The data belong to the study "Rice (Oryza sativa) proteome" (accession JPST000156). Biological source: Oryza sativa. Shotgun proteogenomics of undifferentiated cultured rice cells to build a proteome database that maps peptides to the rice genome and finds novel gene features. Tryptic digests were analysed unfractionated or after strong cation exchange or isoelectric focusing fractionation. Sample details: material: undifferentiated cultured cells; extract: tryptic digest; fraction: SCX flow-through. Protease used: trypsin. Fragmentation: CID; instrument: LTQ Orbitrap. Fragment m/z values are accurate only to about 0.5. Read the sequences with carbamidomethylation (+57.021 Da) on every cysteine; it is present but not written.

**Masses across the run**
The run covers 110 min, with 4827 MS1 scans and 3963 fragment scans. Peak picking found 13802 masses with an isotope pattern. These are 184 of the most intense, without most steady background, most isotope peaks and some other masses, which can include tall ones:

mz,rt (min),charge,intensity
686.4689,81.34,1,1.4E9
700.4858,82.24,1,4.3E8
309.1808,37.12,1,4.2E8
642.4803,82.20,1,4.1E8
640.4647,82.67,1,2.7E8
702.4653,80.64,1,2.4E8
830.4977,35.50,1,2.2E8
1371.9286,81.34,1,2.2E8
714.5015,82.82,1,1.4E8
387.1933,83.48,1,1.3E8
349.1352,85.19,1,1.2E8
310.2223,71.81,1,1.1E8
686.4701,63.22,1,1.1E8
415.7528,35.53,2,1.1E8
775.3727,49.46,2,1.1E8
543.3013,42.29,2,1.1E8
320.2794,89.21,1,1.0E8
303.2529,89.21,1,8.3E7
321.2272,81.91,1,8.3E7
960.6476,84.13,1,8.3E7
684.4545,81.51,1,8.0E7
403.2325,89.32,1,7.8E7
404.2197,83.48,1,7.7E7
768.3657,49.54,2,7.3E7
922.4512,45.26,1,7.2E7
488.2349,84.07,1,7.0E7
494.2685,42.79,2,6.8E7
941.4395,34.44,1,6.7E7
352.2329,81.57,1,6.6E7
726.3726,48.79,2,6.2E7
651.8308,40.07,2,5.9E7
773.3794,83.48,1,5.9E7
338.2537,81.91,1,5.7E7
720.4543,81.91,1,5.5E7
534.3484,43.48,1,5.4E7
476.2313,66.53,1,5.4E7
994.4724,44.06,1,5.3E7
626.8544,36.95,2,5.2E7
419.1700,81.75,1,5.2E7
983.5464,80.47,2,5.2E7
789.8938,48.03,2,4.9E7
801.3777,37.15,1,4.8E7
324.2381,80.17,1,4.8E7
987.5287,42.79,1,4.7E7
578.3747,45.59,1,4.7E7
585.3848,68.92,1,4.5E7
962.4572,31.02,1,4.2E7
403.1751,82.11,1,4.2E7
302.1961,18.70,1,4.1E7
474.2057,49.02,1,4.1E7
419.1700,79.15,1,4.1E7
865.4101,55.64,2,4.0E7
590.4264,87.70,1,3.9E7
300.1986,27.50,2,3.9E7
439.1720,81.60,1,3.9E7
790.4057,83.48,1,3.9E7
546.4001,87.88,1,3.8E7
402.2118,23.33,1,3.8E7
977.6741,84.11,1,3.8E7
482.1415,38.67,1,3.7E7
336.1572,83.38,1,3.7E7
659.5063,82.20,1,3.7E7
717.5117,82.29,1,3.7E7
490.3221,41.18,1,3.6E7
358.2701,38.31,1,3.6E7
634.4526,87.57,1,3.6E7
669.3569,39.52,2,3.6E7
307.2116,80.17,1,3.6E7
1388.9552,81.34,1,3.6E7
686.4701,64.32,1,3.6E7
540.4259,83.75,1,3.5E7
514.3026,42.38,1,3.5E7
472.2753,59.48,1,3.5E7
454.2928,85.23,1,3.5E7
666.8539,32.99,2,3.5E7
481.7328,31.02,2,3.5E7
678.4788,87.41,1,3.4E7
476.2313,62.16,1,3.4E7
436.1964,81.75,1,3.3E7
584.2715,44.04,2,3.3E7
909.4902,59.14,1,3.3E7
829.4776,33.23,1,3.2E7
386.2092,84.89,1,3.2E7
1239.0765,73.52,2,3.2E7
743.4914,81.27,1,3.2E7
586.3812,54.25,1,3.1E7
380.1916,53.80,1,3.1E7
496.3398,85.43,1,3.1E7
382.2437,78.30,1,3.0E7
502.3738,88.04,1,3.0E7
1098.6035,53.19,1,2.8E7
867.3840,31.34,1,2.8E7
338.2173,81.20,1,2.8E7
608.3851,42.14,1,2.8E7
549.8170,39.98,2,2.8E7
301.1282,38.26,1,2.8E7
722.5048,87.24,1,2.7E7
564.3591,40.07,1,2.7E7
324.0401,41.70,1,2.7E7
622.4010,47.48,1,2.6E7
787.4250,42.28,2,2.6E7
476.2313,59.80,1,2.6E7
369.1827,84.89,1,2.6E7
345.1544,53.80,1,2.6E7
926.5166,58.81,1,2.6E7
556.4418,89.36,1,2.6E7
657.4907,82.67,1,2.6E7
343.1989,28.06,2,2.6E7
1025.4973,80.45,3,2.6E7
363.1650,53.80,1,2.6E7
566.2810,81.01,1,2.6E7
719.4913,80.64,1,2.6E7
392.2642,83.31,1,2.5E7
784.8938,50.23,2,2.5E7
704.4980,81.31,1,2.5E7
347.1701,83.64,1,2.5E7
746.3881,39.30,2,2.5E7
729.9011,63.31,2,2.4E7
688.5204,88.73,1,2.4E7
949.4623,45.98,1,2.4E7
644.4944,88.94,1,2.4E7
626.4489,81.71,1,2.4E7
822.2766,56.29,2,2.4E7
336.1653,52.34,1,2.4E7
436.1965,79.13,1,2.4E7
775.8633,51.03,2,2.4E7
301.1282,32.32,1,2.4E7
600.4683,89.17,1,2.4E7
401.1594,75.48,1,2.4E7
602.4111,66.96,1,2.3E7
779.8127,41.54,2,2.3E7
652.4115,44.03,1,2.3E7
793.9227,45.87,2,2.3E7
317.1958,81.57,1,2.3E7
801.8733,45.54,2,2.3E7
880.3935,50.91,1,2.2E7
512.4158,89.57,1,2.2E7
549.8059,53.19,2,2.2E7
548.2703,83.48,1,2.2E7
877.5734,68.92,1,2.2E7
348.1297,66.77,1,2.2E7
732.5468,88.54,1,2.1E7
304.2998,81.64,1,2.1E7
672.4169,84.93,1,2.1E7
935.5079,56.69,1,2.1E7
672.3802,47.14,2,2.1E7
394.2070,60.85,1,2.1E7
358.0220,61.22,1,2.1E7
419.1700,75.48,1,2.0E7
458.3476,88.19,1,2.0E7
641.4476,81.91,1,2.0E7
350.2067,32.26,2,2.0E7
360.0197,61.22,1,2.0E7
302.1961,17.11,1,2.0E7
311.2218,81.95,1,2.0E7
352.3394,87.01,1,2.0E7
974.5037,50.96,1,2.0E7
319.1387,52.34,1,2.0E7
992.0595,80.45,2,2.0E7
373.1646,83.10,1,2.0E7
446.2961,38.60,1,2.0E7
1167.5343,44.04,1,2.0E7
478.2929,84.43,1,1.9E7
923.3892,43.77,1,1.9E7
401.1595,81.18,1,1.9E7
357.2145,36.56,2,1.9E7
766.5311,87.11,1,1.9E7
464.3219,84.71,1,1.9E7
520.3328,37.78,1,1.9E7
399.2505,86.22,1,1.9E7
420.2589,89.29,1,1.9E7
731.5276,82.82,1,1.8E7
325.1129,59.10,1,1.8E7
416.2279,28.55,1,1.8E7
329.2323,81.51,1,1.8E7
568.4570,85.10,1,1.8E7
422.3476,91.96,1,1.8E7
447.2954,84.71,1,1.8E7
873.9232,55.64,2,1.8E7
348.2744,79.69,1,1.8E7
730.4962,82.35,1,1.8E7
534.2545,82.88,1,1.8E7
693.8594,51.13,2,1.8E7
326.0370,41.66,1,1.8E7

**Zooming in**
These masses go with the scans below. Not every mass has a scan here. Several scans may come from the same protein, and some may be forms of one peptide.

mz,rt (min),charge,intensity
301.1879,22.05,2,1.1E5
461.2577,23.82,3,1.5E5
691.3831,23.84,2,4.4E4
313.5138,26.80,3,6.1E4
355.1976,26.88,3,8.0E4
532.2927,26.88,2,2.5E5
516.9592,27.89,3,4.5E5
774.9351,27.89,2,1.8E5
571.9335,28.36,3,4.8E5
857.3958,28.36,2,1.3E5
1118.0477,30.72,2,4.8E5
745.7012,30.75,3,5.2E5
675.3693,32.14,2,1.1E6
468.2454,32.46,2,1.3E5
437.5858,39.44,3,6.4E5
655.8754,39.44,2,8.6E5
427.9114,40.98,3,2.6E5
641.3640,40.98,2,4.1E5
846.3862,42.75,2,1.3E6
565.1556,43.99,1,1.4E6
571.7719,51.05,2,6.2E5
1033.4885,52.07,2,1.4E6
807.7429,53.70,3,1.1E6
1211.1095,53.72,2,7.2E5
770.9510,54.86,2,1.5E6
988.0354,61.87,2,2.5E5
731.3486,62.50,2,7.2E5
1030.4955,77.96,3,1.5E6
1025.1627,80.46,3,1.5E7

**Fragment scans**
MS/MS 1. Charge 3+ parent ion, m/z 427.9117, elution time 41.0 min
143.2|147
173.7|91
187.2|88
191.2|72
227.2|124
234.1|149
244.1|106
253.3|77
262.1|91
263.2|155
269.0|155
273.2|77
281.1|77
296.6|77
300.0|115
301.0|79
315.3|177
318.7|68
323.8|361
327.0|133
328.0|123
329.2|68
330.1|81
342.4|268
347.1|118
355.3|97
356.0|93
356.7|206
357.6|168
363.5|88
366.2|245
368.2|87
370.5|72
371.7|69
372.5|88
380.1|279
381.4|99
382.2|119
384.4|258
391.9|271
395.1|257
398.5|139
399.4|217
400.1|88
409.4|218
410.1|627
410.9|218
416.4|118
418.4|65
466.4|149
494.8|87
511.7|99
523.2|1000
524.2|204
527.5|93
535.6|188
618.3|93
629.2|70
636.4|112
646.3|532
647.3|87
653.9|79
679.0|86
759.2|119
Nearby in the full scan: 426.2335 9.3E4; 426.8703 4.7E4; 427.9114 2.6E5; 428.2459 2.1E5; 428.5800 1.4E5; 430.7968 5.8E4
Putative peptide: KLFEQLGATFK [95%]
Fragment ions: {"y5": 523.2, "b5": 646.3, "b5 2+": 323.8, "b6 2+": 380.1, "y3": 395.1, "y5 isotope": 524.2, "y4": 466.4, "b6": 759.2, "y6": 636.4, "y5 2+": 262.1, "b5 isotope": 647.3, "b9 2+": 494.8, "b5-NH3": 629.2, "y6 2+": 318.7}

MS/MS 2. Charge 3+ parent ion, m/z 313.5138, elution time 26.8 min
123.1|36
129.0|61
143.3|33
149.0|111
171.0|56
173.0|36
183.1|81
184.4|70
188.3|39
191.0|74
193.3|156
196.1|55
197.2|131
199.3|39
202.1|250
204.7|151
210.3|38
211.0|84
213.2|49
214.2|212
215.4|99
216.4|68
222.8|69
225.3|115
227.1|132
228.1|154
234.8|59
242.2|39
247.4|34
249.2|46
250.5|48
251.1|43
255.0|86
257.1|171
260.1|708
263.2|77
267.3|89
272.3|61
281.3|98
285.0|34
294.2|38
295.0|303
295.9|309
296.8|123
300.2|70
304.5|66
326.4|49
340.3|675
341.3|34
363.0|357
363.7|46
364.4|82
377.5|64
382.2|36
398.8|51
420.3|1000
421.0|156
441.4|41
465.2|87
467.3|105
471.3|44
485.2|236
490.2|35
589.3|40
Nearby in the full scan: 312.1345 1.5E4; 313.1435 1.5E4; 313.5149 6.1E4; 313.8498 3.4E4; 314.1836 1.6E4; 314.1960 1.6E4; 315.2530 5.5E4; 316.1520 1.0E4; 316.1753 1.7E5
Putative peptide: VLHVDDLK [95%]
Fragment ions: {"y7 2+": 420.3, "y2": 260.1, "b6 2+": 340.3, "y5 2+": 295.0, "b4 2+": 225.3, "b2": 213.2, "y5": 589.3, "y4": 490.2}

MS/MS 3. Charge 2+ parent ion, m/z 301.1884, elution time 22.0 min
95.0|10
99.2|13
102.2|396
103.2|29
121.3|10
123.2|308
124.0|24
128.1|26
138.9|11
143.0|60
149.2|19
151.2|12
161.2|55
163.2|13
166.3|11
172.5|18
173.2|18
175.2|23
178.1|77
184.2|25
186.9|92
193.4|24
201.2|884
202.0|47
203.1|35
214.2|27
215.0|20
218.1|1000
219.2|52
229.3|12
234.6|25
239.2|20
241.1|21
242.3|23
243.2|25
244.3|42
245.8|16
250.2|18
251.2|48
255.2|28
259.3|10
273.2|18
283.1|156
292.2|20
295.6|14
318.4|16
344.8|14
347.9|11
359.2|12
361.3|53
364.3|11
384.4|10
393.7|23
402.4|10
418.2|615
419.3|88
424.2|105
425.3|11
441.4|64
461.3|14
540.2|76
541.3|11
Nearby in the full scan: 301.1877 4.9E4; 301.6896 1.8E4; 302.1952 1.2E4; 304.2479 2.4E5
Putative peptide: unidentified

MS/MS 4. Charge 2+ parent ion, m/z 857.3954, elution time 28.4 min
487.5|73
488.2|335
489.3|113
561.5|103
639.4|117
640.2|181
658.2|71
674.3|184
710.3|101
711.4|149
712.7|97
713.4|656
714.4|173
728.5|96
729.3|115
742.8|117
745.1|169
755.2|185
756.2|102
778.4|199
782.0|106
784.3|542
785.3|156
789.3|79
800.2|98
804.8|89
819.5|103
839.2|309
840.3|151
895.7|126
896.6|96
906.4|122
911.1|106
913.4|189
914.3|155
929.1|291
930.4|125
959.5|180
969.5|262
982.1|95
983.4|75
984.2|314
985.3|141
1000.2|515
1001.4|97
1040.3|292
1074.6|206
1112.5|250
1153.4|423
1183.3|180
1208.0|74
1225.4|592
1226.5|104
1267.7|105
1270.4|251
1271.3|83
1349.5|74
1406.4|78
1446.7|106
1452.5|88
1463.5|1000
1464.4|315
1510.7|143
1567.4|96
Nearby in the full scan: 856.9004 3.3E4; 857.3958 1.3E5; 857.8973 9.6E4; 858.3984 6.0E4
Putative peptide: HIGGCDDTLALNNEGK [99%]
Fragment ions: {"y14": 1463.5, "b15 2+": 784.3, "b11": 1153.4, "y14 isotope": 1464.4, "b10": 1040.3, "b9": 969.5, "y10": 1074.6, "b7": 755.2, "y6": 674.3, "b6": 640.2, "y9": 959.5, "y7": 745.1, "b14": 1510.7, "b12": 1267.7, "b7 isotope": 756.2, "b15": 1567.4, "y15 2+": 789.3, "y13": 1406.4, "y12": 1349.5}

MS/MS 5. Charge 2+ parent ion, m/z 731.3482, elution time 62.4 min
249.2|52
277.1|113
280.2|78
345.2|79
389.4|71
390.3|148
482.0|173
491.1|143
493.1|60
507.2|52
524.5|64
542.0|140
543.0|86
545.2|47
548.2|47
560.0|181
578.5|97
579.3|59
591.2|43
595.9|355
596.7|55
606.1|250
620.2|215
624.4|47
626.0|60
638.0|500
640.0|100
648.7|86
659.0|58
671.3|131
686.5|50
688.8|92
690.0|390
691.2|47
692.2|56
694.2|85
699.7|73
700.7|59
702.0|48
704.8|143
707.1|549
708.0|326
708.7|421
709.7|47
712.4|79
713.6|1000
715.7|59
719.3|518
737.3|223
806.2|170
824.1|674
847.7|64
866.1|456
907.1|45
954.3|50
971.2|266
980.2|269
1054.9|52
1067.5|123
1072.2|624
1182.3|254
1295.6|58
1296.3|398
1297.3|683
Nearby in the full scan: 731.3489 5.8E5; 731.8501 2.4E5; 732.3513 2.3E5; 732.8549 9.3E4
Putative peptide: YLLTFVENSDNF [99%]
Fragment ions: {"y7": 824.1, "y9": 1072.2, "b6-H2O": 719.3, "b5": 638.0, "b7": 866.1, "b11": 1296.3, "y5": 595.9, "b8": 980.2, "y8": 971.2, "b10": 1182.3, "b6": 737.3, "b5-H2O": 620.2, "y4": 482.0, "y7-H2O": 806.2, "b4": 491.1, "b9": 1067.5, "b2": 277.1}

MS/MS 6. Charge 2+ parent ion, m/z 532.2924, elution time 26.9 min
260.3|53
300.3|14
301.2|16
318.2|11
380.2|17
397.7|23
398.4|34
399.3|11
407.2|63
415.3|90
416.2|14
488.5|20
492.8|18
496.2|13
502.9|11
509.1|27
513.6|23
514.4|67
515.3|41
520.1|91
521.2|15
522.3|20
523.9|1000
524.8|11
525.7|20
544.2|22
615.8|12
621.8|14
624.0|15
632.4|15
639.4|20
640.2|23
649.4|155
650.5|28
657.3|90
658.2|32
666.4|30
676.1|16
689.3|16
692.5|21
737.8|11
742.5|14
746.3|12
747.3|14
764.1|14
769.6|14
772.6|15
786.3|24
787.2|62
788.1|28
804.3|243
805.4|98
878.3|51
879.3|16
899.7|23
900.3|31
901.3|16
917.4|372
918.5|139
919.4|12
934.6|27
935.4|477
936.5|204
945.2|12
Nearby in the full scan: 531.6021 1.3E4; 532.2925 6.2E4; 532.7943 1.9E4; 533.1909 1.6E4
Putative peptide: KGNDEIFIK [99%]
Fragment ions: {"y8": 935.4, "b8": 917.4, "b7": 804.3, "y8 isotope": 936.5, "y5": 649.4, "b8 isotope": 918.5, "b7 isotope": 805.4, "y4": 520.1, "b4": 415.3, "b6": 657.3, "y3": 407.2, "b7-NH3": 787.2, "y2": 260.3, "y7": 878.3, "b6 isotope": 658.2, "b8-NH3": 900.3, "b7-NH3 isotope": 788.1, "y5 isotope": 650.5, "b7-H2O": 786.3, "b6-NH3": 640.2, "b5": 544.2, "b6-H2O": 639.4, "b8-NH3 isotope": 901.3, "y7 isotope": 879.3, "y4 isotope": 521.2, "b4 isotope": 416.2}

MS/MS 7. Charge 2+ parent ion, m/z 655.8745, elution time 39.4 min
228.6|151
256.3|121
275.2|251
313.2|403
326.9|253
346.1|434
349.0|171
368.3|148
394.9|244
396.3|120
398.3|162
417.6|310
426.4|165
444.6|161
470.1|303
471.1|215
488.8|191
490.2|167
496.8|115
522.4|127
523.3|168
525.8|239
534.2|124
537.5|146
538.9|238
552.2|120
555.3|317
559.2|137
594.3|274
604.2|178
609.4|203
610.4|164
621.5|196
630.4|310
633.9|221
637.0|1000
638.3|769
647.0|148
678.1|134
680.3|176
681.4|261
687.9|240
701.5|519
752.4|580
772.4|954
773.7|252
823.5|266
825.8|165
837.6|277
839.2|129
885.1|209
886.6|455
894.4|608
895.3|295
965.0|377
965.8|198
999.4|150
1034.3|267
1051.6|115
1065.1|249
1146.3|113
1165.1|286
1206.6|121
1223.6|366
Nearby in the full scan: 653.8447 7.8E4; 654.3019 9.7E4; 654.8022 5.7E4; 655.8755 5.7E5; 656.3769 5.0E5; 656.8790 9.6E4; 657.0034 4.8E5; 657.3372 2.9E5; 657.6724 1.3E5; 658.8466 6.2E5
Putative peptide: PSQLLAAAAAAAQK [99%]
Fragment ions: {"y9": 772.4, "b10": 894.4, "b8": 752.4, "y8": 701.5, "y3": 346.1, "b3": 313.2, "y4": 417.6, "y7": 630.4, "b10 isotope": 895.3, "b9": 823.5, "b7": 681.4, "y2": 275.2, "b4": 426.4, "a4": 398.3, "precursor-H2O 2+": 647.0, "y6": 559.2, "b5-NH3": 522.4}

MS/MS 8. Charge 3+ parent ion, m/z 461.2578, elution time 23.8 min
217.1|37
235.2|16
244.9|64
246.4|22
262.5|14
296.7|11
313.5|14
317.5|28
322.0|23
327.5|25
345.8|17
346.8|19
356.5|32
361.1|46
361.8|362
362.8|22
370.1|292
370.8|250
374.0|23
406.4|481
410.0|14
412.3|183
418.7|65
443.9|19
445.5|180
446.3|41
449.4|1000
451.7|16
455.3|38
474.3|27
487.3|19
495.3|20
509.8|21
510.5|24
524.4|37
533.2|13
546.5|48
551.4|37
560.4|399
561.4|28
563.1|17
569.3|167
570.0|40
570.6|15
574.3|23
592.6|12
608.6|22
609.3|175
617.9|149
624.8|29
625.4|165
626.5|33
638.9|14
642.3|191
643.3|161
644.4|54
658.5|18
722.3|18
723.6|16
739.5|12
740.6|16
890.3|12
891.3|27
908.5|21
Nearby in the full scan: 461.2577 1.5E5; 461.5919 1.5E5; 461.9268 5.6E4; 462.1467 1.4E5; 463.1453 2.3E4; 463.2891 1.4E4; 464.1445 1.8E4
Putative peptide: FPTKPAPPTQAAR [99%]
Fragment ions: {"y8 2+": 406.4, "b7 2+": 370.1, "y7 2+": 370.8, "b6": 642.3, "y12 3+": 412.3, "y4 or y9-H2O 2+": 445.5, "y12-NH3 2+ or y12-H2O 2+": 609.3, "y11 2+ or b11 2+": 569.3, "y6-H2O or b6-NH3": 625.4, "y12 2+": 617.9, "b8 2+": 418.7, "y5": 546.5, "a2": 217.1, "b4": 474.3, "y9": 908.5}

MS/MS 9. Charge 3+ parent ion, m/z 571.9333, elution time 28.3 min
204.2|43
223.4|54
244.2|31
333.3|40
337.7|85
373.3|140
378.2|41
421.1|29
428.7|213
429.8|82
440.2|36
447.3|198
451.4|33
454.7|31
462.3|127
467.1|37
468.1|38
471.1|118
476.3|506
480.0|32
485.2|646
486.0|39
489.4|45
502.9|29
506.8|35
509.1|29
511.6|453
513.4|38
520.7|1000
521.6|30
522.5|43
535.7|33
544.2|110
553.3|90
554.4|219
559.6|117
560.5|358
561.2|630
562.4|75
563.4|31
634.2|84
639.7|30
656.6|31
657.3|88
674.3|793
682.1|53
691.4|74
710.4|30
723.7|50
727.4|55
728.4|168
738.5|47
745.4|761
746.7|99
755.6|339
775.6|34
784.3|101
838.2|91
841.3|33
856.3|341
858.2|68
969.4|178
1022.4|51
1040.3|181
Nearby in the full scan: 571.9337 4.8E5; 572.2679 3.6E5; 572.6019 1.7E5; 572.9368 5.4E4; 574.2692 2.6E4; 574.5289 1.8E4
Same neutral mass as scan 4, at another charge and at about the same time. Shared peaks include that scan's b9, b10, b15 2+, y6 and y7.
Putative peptide: HIGGCDDTLALNNEGK [99%]
Fragment ions: {"b10 2+": 520.7, "y6": 674.3, "y7": 745.4, "b9 2+": 485.2, "y5": 561.2, "b9-H2O 2+": 476.3, "b10-H2O 2+": 511.6, "b8": 856.3, "b14 2+": 755.6, "b8 2+": 428.7, "y4": 447.3, "b10": 1040.3, "b9": 969.4, "y7-NH3": 728.4, "y7 2+": 373.3, "y5-NH3": 544.2, "b15 2+": 784.3, "b14-H2O 2+": 746.7, "y6-NH3": 657.3, "y6 2+": 337.7, "b12 2+": 634.2, "y5 isotope": 562.4, "b13 2+": 691.4, "b10-H2O": 1022.4, "y2": 204.2, "b7 2+": 378.2, "y3": 333.3}

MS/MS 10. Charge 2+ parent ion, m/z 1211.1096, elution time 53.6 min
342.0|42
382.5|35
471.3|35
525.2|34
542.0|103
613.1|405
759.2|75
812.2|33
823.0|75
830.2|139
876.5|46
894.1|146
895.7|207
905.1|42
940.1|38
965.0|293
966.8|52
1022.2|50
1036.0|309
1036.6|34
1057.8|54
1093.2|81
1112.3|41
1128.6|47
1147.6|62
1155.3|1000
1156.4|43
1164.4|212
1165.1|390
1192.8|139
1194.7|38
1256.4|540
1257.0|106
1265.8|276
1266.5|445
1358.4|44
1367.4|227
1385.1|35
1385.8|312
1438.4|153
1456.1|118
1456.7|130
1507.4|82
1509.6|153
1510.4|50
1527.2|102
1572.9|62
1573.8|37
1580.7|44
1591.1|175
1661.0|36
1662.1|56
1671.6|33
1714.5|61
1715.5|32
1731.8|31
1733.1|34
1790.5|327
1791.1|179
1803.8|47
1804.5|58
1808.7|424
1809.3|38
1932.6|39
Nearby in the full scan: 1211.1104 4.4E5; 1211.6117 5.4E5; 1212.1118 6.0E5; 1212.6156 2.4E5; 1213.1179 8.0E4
Putative peptide: [Acetyl]-AEVEAAPIAAAETPEVAAAEGAAAAK [99%]
Fragment ions: {"y13": 1155.3, "y14": 1256.4, "b13": 1266.5, "y20": 1808.7, "b6": 613.1, "b12": 1165.1, "y15": 1385.8, "y15-H2O": 1367.4, "y20-H2O 2+": 895.7, "y17-H2O": 1509.6, "y16-H2O": 1438.4, "b9": 894.1, "y10": 830.2, "y16": 1456.7, "b5": 542.0, "y9": 759.2, "b8": 823.0, "b19": 1804.5, "y22-H2O 2+": 966.8, "y18-H2O": 1580.7, "y13 isotope": 1156.4, "y20 2+": 905.1, "y10-H2O": 812.2}

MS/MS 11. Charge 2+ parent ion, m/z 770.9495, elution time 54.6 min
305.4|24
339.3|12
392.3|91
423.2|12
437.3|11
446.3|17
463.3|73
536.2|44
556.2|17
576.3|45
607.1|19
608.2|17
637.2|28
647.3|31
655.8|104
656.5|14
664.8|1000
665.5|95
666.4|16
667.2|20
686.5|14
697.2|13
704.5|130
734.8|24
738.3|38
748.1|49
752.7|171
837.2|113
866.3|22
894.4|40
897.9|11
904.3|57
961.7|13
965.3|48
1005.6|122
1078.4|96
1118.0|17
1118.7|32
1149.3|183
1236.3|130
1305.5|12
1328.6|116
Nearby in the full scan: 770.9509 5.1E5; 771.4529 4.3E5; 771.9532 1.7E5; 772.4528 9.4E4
Putative peptide: LVPLLTEAGAIASSAK [99%]
Fragment ions: {"y14 2+": 664.8, "b12": 1149.3, "b13": 1236.3, "y8": 704.5, "y11": 1005.6, "y14": 1328.6, "b8": 837.2, "y14-H2O 2+": 655.8, "b11": 1078.4, "y4": 392.3, "y5": 463.3, "y10": 904.3, "b7-H2O": 748.1, "b10": 965.3, "y6": 576.3, "b5": 536.2, "b9": 894.4, "a7": 738.3, "y12": 1118.7, "y7": 647.3, "b6": 637.2, "a9": 866.3}

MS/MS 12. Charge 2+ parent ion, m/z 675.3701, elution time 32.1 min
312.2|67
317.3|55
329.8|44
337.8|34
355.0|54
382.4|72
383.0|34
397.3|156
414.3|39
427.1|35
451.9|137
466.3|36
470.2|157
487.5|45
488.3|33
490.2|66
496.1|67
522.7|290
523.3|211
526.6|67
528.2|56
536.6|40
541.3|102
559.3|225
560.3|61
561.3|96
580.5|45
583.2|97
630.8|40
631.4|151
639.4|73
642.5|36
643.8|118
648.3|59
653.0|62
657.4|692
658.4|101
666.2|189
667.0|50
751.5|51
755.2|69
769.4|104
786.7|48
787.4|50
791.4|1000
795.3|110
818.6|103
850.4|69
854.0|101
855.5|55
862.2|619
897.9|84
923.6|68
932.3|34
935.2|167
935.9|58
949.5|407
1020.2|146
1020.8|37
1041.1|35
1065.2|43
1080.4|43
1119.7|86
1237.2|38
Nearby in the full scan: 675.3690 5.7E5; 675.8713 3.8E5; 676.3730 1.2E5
Putative peptide: ETVASAPVVVYSK [99%]
Fragment ions: {"y7": 791.4, "y8": 862.2, "y9": 949.5, "b6": 559.3, "precursor-H2O 2+": 666.2, "b5-H2O": 470.2, "y3": 397.3, "b6-H2O": 541.3, "y11": 1119.7, "b8": 755.2, "y4": 496.1, "b3-H2O": 312.2, "b4-H2O": 383.0}

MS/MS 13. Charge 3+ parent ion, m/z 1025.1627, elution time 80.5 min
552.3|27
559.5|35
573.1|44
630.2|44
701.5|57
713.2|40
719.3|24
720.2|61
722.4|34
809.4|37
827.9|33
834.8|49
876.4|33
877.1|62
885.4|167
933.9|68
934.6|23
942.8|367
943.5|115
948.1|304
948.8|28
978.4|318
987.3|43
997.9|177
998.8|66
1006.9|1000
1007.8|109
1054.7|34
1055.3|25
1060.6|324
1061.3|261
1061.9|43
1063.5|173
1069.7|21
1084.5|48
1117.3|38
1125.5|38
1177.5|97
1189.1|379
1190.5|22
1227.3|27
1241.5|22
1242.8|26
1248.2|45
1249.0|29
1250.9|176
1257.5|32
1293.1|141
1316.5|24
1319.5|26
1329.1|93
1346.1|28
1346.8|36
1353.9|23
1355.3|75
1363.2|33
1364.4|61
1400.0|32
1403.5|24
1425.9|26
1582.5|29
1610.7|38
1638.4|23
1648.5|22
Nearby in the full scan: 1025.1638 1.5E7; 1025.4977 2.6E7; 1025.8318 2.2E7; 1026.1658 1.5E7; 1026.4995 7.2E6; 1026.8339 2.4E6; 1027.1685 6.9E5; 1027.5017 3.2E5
Putative peptide: [Acetyl]-ATLNMFDILGADDNDDPSQLLAAAAAAAQK [90%]
Fragment ions: {"y21 2+": 1006.9, "y19 2+": 942.8, "y20 2+": 978.4, "b8": 948.1, "b9": 1061.3, "y21-H2O 2+": 997.9, "y25 2+": 1250.9, "y22 2+": 1063.5, "y10 or y18 2+": 885.4, "y24 2+": 1177.5, "b26 2+": 1329.1, "b6": 720.2, "y7": 630.2, "b5": 573.1, "y15 2+": 713.2, "y17 2+": 827.9, "b28 2+": 1400.0, "y26 2+": 1316.5, "b15": 1648.5}

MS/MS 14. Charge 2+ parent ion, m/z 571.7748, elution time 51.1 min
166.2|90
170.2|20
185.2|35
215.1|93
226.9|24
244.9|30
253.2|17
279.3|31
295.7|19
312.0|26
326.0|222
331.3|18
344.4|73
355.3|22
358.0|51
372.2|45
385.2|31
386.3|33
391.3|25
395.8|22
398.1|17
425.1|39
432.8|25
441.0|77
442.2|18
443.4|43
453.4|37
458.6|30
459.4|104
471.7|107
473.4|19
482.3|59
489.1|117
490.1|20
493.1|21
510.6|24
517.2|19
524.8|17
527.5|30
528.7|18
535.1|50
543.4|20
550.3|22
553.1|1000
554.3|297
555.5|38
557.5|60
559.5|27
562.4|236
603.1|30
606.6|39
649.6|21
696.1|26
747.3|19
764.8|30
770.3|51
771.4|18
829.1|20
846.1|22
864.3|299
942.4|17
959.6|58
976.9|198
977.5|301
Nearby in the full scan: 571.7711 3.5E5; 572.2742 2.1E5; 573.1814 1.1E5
Putative peptide: unknown

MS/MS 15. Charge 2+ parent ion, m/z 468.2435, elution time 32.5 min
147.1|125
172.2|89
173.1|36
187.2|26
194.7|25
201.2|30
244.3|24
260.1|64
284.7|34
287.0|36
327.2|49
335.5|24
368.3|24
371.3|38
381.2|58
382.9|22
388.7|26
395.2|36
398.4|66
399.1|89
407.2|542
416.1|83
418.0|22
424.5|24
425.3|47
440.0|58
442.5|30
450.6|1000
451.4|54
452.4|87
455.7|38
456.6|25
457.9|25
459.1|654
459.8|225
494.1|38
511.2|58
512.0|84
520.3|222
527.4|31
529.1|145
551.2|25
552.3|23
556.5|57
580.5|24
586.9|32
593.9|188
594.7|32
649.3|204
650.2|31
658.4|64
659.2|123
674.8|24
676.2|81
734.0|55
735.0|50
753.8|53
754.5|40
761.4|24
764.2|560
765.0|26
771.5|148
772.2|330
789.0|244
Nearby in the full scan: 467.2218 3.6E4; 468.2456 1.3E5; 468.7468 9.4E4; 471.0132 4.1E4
Relative to scan 6, the neutral mass is about 128.10 Da lighter. Shared peaks include that scan's y2, y3, y4 and y5. Moved by the same mass: scan 6's b4 to 287.0 (b3 here), b5 to 416.1 (b4 here), b6 to 529.1 (b5 here), b7 to 676.2 (b6 here).
Putative peptide: GNDEIFIK [99%]
Fragment ions: {"precursor-H2O 2+": 459.1, "y6": 764.2, "y3": 407.2, "b7-NH3": 772.2, "y4": 520.3, "y5": 649.3, "b7-H2O": 771.5, "b5": 529.1, "y1": 147.1, "b6-NH3": 659.2, "b2": 172.2, "b4-NH3": 399.1, "b5-NH3": 512.0, "b4": 416.1, "b6": 676.2, "y2": 260.1, "b5-H2O": 511.2, "b3": 287.0, "y5 isotope": 650.2}

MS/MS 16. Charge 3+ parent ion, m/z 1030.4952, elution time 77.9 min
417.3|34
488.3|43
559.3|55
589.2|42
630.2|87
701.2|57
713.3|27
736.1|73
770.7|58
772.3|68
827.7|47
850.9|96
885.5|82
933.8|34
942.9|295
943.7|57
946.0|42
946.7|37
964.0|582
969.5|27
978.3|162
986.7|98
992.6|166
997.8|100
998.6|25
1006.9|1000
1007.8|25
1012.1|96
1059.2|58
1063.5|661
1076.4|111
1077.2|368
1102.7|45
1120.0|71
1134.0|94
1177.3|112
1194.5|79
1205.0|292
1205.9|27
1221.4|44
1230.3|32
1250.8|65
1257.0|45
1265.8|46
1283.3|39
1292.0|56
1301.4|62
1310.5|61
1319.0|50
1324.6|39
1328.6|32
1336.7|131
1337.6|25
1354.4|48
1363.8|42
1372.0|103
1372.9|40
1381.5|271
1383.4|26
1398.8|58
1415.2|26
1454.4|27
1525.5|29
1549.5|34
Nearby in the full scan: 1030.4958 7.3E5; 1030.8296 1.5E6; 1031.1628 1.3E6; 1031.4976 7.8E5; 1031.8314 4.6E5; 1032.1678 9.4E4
Against scan 13, the neutral mass is about 16.00 Da heavier. Shared peaks include that scan's y7, y15 2+, y17 2+, y19 2+, y20 2+, y21 2+ and y22 2+. Moved by the same mass, divided by the ion's charge: that scan's b5 to 589.2, b6 to 736.1, b8 to 964.0, b9 to 1077.2, b26 2+ to 1336.7.
Putative peptide: [Acetyl]-ATLNM[Oxidation]FDILGADDNDDPSQLLAAAAAAAQK [99%]
Fragment ions: {"y21 2+": 1006.9, "y22 2+": 1063.5, "b8": 964.0, "b9": 1077.2, "y19 2+": 942.9, "y27 2+": 1381.5, "y20 2+": 978.3, "b26 2+": 1336.7, "y24 2+ or a11": 1177.3, "y21-H2O 2+": 997.8, "b7": 850.9, "y7": 630.2, "y18 2+ or y10": 885.5, "b6": 736.1, "y23 2+": 1120.0, "y9": 772.3, "b25 2+": 1301.4, "y14": 1310.5, "y16 2+": 770.7, "y8": 701.2, "y6": 559.3, "y17 2+": 827.7, "b23-H2O 2+": 1221.4, "y5": 488.3, "b5": 589.2, "y26 2+": 1324.6, "b14": 1549.5, "b23 2+": 1230.3, "y15 2+": 713.3}

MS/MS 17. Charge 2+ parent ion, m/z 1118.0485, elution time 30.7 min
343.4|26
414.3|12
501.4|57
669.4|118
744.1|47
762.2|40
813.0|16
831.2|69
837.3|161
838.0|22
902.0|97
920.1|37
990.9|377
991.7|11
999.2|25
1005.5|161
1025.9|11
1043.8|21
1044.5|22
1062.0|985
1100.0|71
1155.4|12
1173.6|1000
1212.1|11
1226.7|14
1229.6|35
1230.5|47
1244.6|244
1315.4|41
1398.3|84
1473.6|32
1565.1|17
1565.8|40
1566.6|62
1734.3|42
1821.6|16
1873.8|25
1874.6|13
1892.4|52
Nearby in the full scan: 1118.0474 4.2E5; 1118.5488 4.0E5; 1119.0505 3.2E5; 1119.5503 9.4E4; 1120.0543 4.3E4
Putative peptide: [Acetyl]-STEAETTSAAAPAPAPAPASAPAR [90%]
Fragment ions: {"y13": 1173.6, "b11": 1062.0, "b10": 990.9, "y14": 1244.6, "y9": 837.3, "y11": 1005.5, "y7": 669.4, "b9-H2O": 902.0, "b15": 1398.3, "b8-H2O": 831.2, "b17": 1566.6, "y5": 501.4, "b7-H2O": 744.1, "b13": 1230.5, "y15": 1315.4, "b7": 762.2, "b9": 920.1, "y17": 1473.6, "b20": 1821.6}

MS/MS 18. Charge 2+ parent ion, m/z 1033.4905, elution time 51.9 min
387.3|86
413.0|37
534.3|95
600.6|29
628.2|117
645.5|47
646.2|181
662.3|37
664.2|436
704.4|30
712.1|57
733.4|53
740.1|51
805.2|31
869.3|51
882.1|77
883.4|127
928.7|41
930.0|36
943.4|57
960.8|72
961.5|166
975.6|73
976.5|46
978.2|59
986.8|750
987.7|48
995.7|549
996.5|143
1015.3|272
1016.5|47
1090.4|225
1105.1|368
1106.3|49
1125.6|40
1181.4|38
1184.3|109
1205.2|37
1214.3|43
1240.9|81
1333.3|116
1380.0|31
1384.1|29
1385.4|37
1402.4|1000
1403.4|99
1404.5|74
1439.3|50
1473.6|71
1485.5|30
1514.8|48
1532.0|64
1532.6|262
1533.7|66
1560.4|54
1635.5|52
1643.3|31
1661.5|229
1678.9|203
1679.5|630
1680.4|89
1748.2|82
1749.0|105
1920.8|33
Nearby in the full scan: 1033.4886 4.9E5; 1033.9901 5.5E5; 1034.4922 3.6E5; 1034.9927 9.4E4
Putative peptide: GPYSTSAPSIEDQAQFPTLG [99%]
Fragment ions: {"y13": 1402.4, "b16": 1679.5, "b7": 664.2, "y10": 1105.1, "b15": 1532.6, "y16 or b16-H2O": 1661.5, "b11": 1090.4, "b7-H2O": 646.2, "b10": 961.5, "b13": 1333.3, "y17": 1749.0, "y13 isotope": 1403.4, "y5": 534.3, "b16 isotope": 1680.4, "y4": 387.3, "y14": 1473.6, "b15 isotope": 1533.7, "b10-H2O": 943.4, "y15": 1560.4, "y10 isotope": 1106.3, "b15-H2O": 1514.8, "y6": 662.3}

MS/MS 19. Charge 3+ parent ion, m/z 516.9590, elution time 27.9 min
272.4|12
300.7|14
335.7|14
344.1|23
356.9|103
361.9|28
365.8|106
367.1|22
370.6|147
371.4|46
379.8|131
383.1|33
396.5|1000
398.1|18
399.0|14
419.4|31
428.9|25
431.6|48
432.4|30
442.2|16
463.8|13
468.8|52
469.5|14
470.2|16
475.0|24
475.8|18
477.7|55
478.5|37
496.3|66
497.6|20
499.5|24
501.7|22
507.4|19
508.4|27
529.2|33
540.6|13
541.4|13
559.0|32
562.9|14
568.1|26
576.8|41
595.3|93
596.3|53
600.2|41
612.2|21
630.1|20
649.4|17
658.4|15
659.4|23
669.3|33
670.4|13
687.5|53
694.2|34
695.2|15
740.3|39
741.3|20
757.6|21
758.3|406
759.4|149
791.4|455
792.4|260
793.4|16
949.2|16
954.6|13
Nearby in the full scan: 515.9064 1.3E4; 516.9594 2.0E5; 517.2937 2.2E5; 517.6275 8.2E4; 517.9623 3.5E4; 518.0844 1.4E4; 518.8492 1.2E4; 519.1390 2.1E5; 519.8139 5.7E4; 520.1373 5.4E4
Compared with scan 12, the neutral mass is about 199.13 Da heavier. Recurring here: scan 12's y4 and y7. Moved by the same mass: that scan's b6 to 758.3 (b8 here).
Putative peptide: AKETVASAPVVVYSK [99%]
Fragment ions: {"y7 2+": 396.5, "y7": 791.4, "b8": 758.3, "y7 isotope": 792.4, "b8 isotope": 759.4, "b8-H2O 2+": 370.6, "b8 2+": 379.8, "y5": 595.3, "y4": 496.3, "b10 2+": 477.7, "b7": 687.5, "y8 2+": 431.6, "b6": 600.2, "b12 2+": 576.8, "b8-H2O": 740.3, "y6": 694.2, "b5": 529.2, "b7 2+": 344.1, "b8-H2O isotope": 741.3, "y6 isotope": 695.2}

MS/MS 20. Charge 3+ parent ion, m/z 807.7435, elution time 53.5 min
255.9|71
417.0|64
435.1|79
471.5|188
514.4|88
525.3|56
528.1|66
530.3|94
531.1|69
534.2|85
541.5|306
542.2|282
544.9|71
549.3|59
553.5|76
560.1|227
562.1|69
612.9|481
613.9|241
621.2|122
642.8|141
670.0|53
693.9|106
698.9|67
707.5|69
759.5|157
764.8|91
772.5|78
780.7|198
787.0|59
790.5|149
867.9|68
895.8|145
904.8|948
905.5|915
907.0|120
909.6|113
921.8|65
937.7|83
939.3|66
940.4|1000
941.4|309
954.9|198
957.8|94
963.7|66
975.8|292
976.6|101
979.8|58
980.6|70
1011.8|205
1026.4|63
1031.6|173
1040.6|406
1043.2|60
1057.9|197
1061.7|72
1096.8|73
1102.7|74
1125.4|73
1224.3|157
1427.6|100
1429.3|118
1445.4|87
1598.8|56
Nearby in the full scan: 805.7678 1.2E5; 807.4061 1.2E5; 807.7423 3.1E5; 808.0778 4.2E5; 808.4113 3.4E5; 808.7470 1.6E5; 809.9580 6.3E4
Same neutral mass as scan 10, in a different charge state and at about the same time. The peaks in common include scan 10's b5, y9 and y20 2+.
Putative peptide: [Acetyl]-AEVEAAPIAAAETPEVAAAEGAAAAK [90%]
Fragment ions: {"y21 2+": 940.4, "y20 2+": 904.8, "y23 2+": 1040.6, "y22 2+": 975.8, "b5": 542.2, "b22 2+ or y23-H2O 2+": 1031.6, "y9": 759.5, "y17 2+": 764.8, "b24 2+": 1102.7, "y18": 1598.8}

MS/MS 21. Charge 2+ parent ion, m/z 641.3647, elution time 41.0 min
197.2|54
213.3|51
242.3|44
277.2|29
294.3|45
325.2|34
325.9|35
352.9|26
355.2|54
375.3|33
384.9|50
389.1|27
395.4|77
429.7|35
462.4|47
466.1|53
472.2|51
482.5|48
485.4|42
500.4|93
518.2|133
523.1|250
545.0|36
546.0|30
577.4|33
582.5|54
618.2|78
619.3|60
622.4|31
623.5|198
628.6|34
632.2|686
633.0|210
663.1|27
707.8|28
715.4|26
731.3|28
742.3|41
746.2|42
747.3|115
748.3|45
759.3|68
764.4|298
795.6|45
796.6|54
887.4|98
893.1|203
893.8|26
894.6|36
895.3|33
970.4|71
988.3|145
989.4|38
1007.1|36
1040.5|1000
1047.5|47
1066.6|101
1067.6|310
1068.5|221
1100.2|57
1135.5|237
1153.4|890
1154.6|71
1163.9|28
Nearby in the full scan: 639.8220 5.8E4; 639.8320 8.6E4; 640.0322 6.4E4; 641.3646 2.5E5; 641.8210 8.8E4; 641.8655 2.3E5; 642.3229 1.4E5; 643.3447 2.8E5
The same neutral mass as scan 1, at another charge and at about the same time. Shared peaks include scan 1's b6, y4 and y5.
Putative peptide: KLFEQLGATFK [99%]
Fragment ions: {"y9": 1040.5, "y10": 1153.4, "precursor-H2O 2+": 632.2, "y7": 764.4, "y5": 523.1, "b10": 1135.5, "y8": 893.1, "b9": 988.3, "b4": 518.2, "y7-NH3": 747.3, "b8": 887.4, "b4-H2O": 500.4, "b9-H2O": 970.4, "y10 isotope": 1154.6, "b6": 759.3, "y4": 466.1, "y2": 294.3, "y7-NH3 isotope": 748.3, "y7-H2O": 746.2, "b6-NH3": 742.3, "b9 isotope": 989.4, "a6": 731.3, "b3": 389.1}

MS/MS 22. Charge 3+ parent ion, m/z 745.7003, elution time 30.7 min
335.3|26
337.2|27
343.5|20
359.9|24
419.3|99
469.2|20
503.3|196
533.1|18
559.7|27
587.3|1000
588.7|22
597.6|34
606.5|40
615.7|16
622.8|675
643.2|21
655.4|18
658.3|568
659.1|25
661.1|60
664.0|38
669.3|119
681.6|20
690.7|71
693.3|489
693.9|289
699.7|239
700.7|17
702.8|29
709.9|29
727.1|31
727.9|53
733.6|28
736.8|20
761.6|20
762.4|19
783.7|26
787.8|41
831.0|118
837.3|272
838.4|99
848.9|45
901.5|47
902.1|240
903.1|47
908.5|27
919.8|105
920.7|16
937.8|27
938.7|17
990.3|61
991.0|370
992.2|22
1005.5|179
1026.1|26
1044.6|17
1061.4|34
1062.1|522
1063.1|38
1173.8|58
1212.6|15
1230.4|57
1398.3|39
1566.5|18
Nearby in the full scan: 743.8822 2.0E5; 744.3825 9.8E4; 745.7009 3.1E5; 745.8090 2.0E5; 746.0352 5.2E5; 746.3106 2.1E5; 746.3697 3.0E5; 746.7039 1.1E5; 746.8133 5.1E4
The same neutral mass as scan 17, at another charge and at about the same time. The peaks in common include scan 17's b10, b11, b13, b17, y7, y9 and y11.
Putative peptide: [Acetyl]-STEAETTSAAAPAPAPAPASAPAR [99%]
Fragment ions: {"y13 2+": 587.3, "y14 2+": 622.8, "y15 2+": 658.3, "b11": 1062.1, "b10": 991.0, "y16 2+": 693.9, "y9": 837.3, "b9-H2O or b20-H2O 2+": 902.1, "b15 2+": 699.7, "y11 2+": 503.3, "y11": 1005.5, "y7": 669.3, "y9 2+": 419.3, "b15-H2O 2+": 690.7, "b6": 661.1, "b13": 1230.4, "y18 2+": 787.8, "b11 isotope": 1063.1, "b21-H2O 2+": 937.8, "y10": 908.5, "y7 2+": 335.3, "b17 2+": 783.7, "b3": 359.9, "b10 isotope": 992.2, "b6-H2O": 643.2, "b17": 1566.5}

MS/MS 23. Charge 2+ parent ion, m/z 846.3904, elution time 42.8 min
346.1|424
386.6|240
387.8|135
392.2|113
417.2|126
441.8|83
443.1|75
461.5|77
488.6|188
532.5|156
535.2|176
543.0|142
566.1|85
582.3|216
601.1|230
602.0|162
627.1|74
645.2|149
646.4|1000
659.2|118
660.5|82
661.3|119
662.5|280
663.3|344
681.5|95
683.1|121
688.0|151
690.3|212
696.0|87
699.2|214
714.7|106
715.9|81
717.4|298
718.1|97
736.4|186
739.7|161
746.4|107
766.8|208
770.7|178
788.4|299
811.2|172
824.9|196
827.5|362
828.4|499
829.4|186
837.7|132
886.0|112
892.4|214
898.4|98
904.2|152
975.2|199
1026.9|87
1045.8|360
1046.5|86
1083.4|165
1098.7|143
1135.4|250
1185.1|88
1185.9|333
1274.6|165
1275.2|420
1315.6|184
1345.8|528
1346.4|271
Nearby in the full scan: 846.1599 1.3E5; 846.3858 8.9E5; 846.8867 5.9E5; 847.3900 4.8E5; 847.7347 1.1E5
Putative peptide: [Acetyl]-SATMDIDGAAASAAAGGGR [90%]
Fragment ions: {"y8": 646.4, "y4": 346.1, "y10": 788.4, "y9": 717.4, "b15": 1346.4, "b10": 975.2, "b9": 904.2, "precursor-H2O 2+": 837.7, "y5": 417.2, "b6": 661.3, "y17 2+": 746.4, "y16 2+": 696.0, "b11": 1046.5}

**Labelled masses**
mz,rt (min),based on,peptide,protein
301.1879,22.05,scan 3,unknown,-
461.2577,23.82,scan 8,FPTKPAPPTQAAR,Os01g0721900 protein (A0A0P0V7J8)
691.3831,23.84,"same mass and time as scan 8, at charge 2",FPTKPAPPTQAAR,Os01g0721900 protein (A0A0P0V7J8)
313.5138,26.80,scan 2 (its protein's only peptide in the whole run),VLHVDDLK,DAPF (rests on one peptide)
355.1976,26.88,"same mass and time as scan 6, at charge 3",KGNDEIFIK,Os01g0721900 protein (A0A0P0V7J8)
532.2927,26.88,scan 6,KGNDEIFIK,Os01g0721900 protein (A0A0P0V7J8)
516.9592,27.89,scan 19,AKETVASAPVVVYSK,GRXC6
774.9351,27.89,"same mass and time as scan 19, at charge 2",AKETVASAPVVVYSK,GRXC6
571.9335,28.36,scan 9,HIGGCDDTLALNNEGK,GRXC6
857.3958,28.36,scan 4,HIGGCDDTLALNNEGK,GRXC6
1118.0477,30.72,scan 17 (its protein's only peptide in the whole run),[Acetyl]-STEAETTSAAAPAPAPAPASAPAR,RAR1 (rests on one peptide)
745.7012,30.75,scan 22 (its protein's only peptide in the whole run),[Acetyl]-STEAETTSAAAPAPAPAPASAPAR,RAR1 (rests on one peptide)
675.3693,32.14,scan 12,ETVASAPVVVYSK,GRXC6
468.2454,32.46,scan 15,GNDEIFIK,Os01g0721900 protein (A0A0P0V7J8)
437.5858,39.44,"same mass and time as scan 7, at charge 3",PSQLLAAAAAAAQK,Os01g0721900 protein (A0A0P0V7J8)
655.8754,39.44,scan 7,PSQLLAAAAAAAQK,Os01g0721900 protein (A0A0P0V7J8)
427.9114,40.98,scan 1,KLFEQLGATFK,GRXC6
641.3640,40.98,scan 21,KLFEQLGATFK,GRXC6
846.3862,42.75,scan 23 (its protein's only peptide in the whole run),[Acetyl]-SATMDIDGAAASAAAGGGR,"26S proteasome non-ATPase regulatory subunit 10, putative, expressed (Q9AUW0) (rests on one peptide)"
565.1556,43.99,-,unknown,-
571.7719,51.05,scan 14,unknown,-
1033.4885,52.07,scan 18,GPYSTSAPSIEDQAQFPTLG,Os01g0721900 protein (A0A0P0V7J8)
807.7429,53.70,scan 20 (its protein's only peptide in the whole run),[Acetyl]-AEVEAAPIAAAETPEVAAAEGAAAAK,Os10g0467600 (rests on one peptide)
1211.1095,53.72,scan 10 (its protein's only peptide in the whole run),[Acetyl]-AEVEAAPIAAAETPEVAAAEGAAAAK,Os10g0467600 (rests on one peptide)
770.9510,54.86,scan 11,LVPLLTEAGAIASSAK,GRXC6
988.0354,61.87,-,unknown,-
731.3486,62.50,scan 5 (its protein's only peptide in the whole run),YLLTFVENSDNF,Bromo domain-containing protein (B9G4J8) (rests on one peptide)
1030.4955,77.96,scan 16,[Acetyl]-ATLNM[Oxidation]FDILGADDNDDPSQLLAAAAAAAQK,Os01g0721900 protein (A0A0P0V7J8)
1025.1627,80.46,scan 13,[Acetyl]-ATLNMFDILGADDNDDPSQLLAAAAAAAQK,Os01g0721900 protein (A0A0P0V7J8)

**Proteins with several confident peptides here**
- Scans 1, 4, 9, 11, 12, 19 and 21: 5 peptides of Glutaredoxin-C6 (GRXC6, P55142). These scans cover residues 6-20, 31-41 and 76-107 of its 112 residues.
- Scans 6, 7, 8, 13, 15, 16 and 18: 6 peptides of Os01g0721900 protein (P0690B02.26-1, A0A0P0V7J8). These scans cover residues 2-31, 58-70, 287-295 and 356-375 of its 380 residues.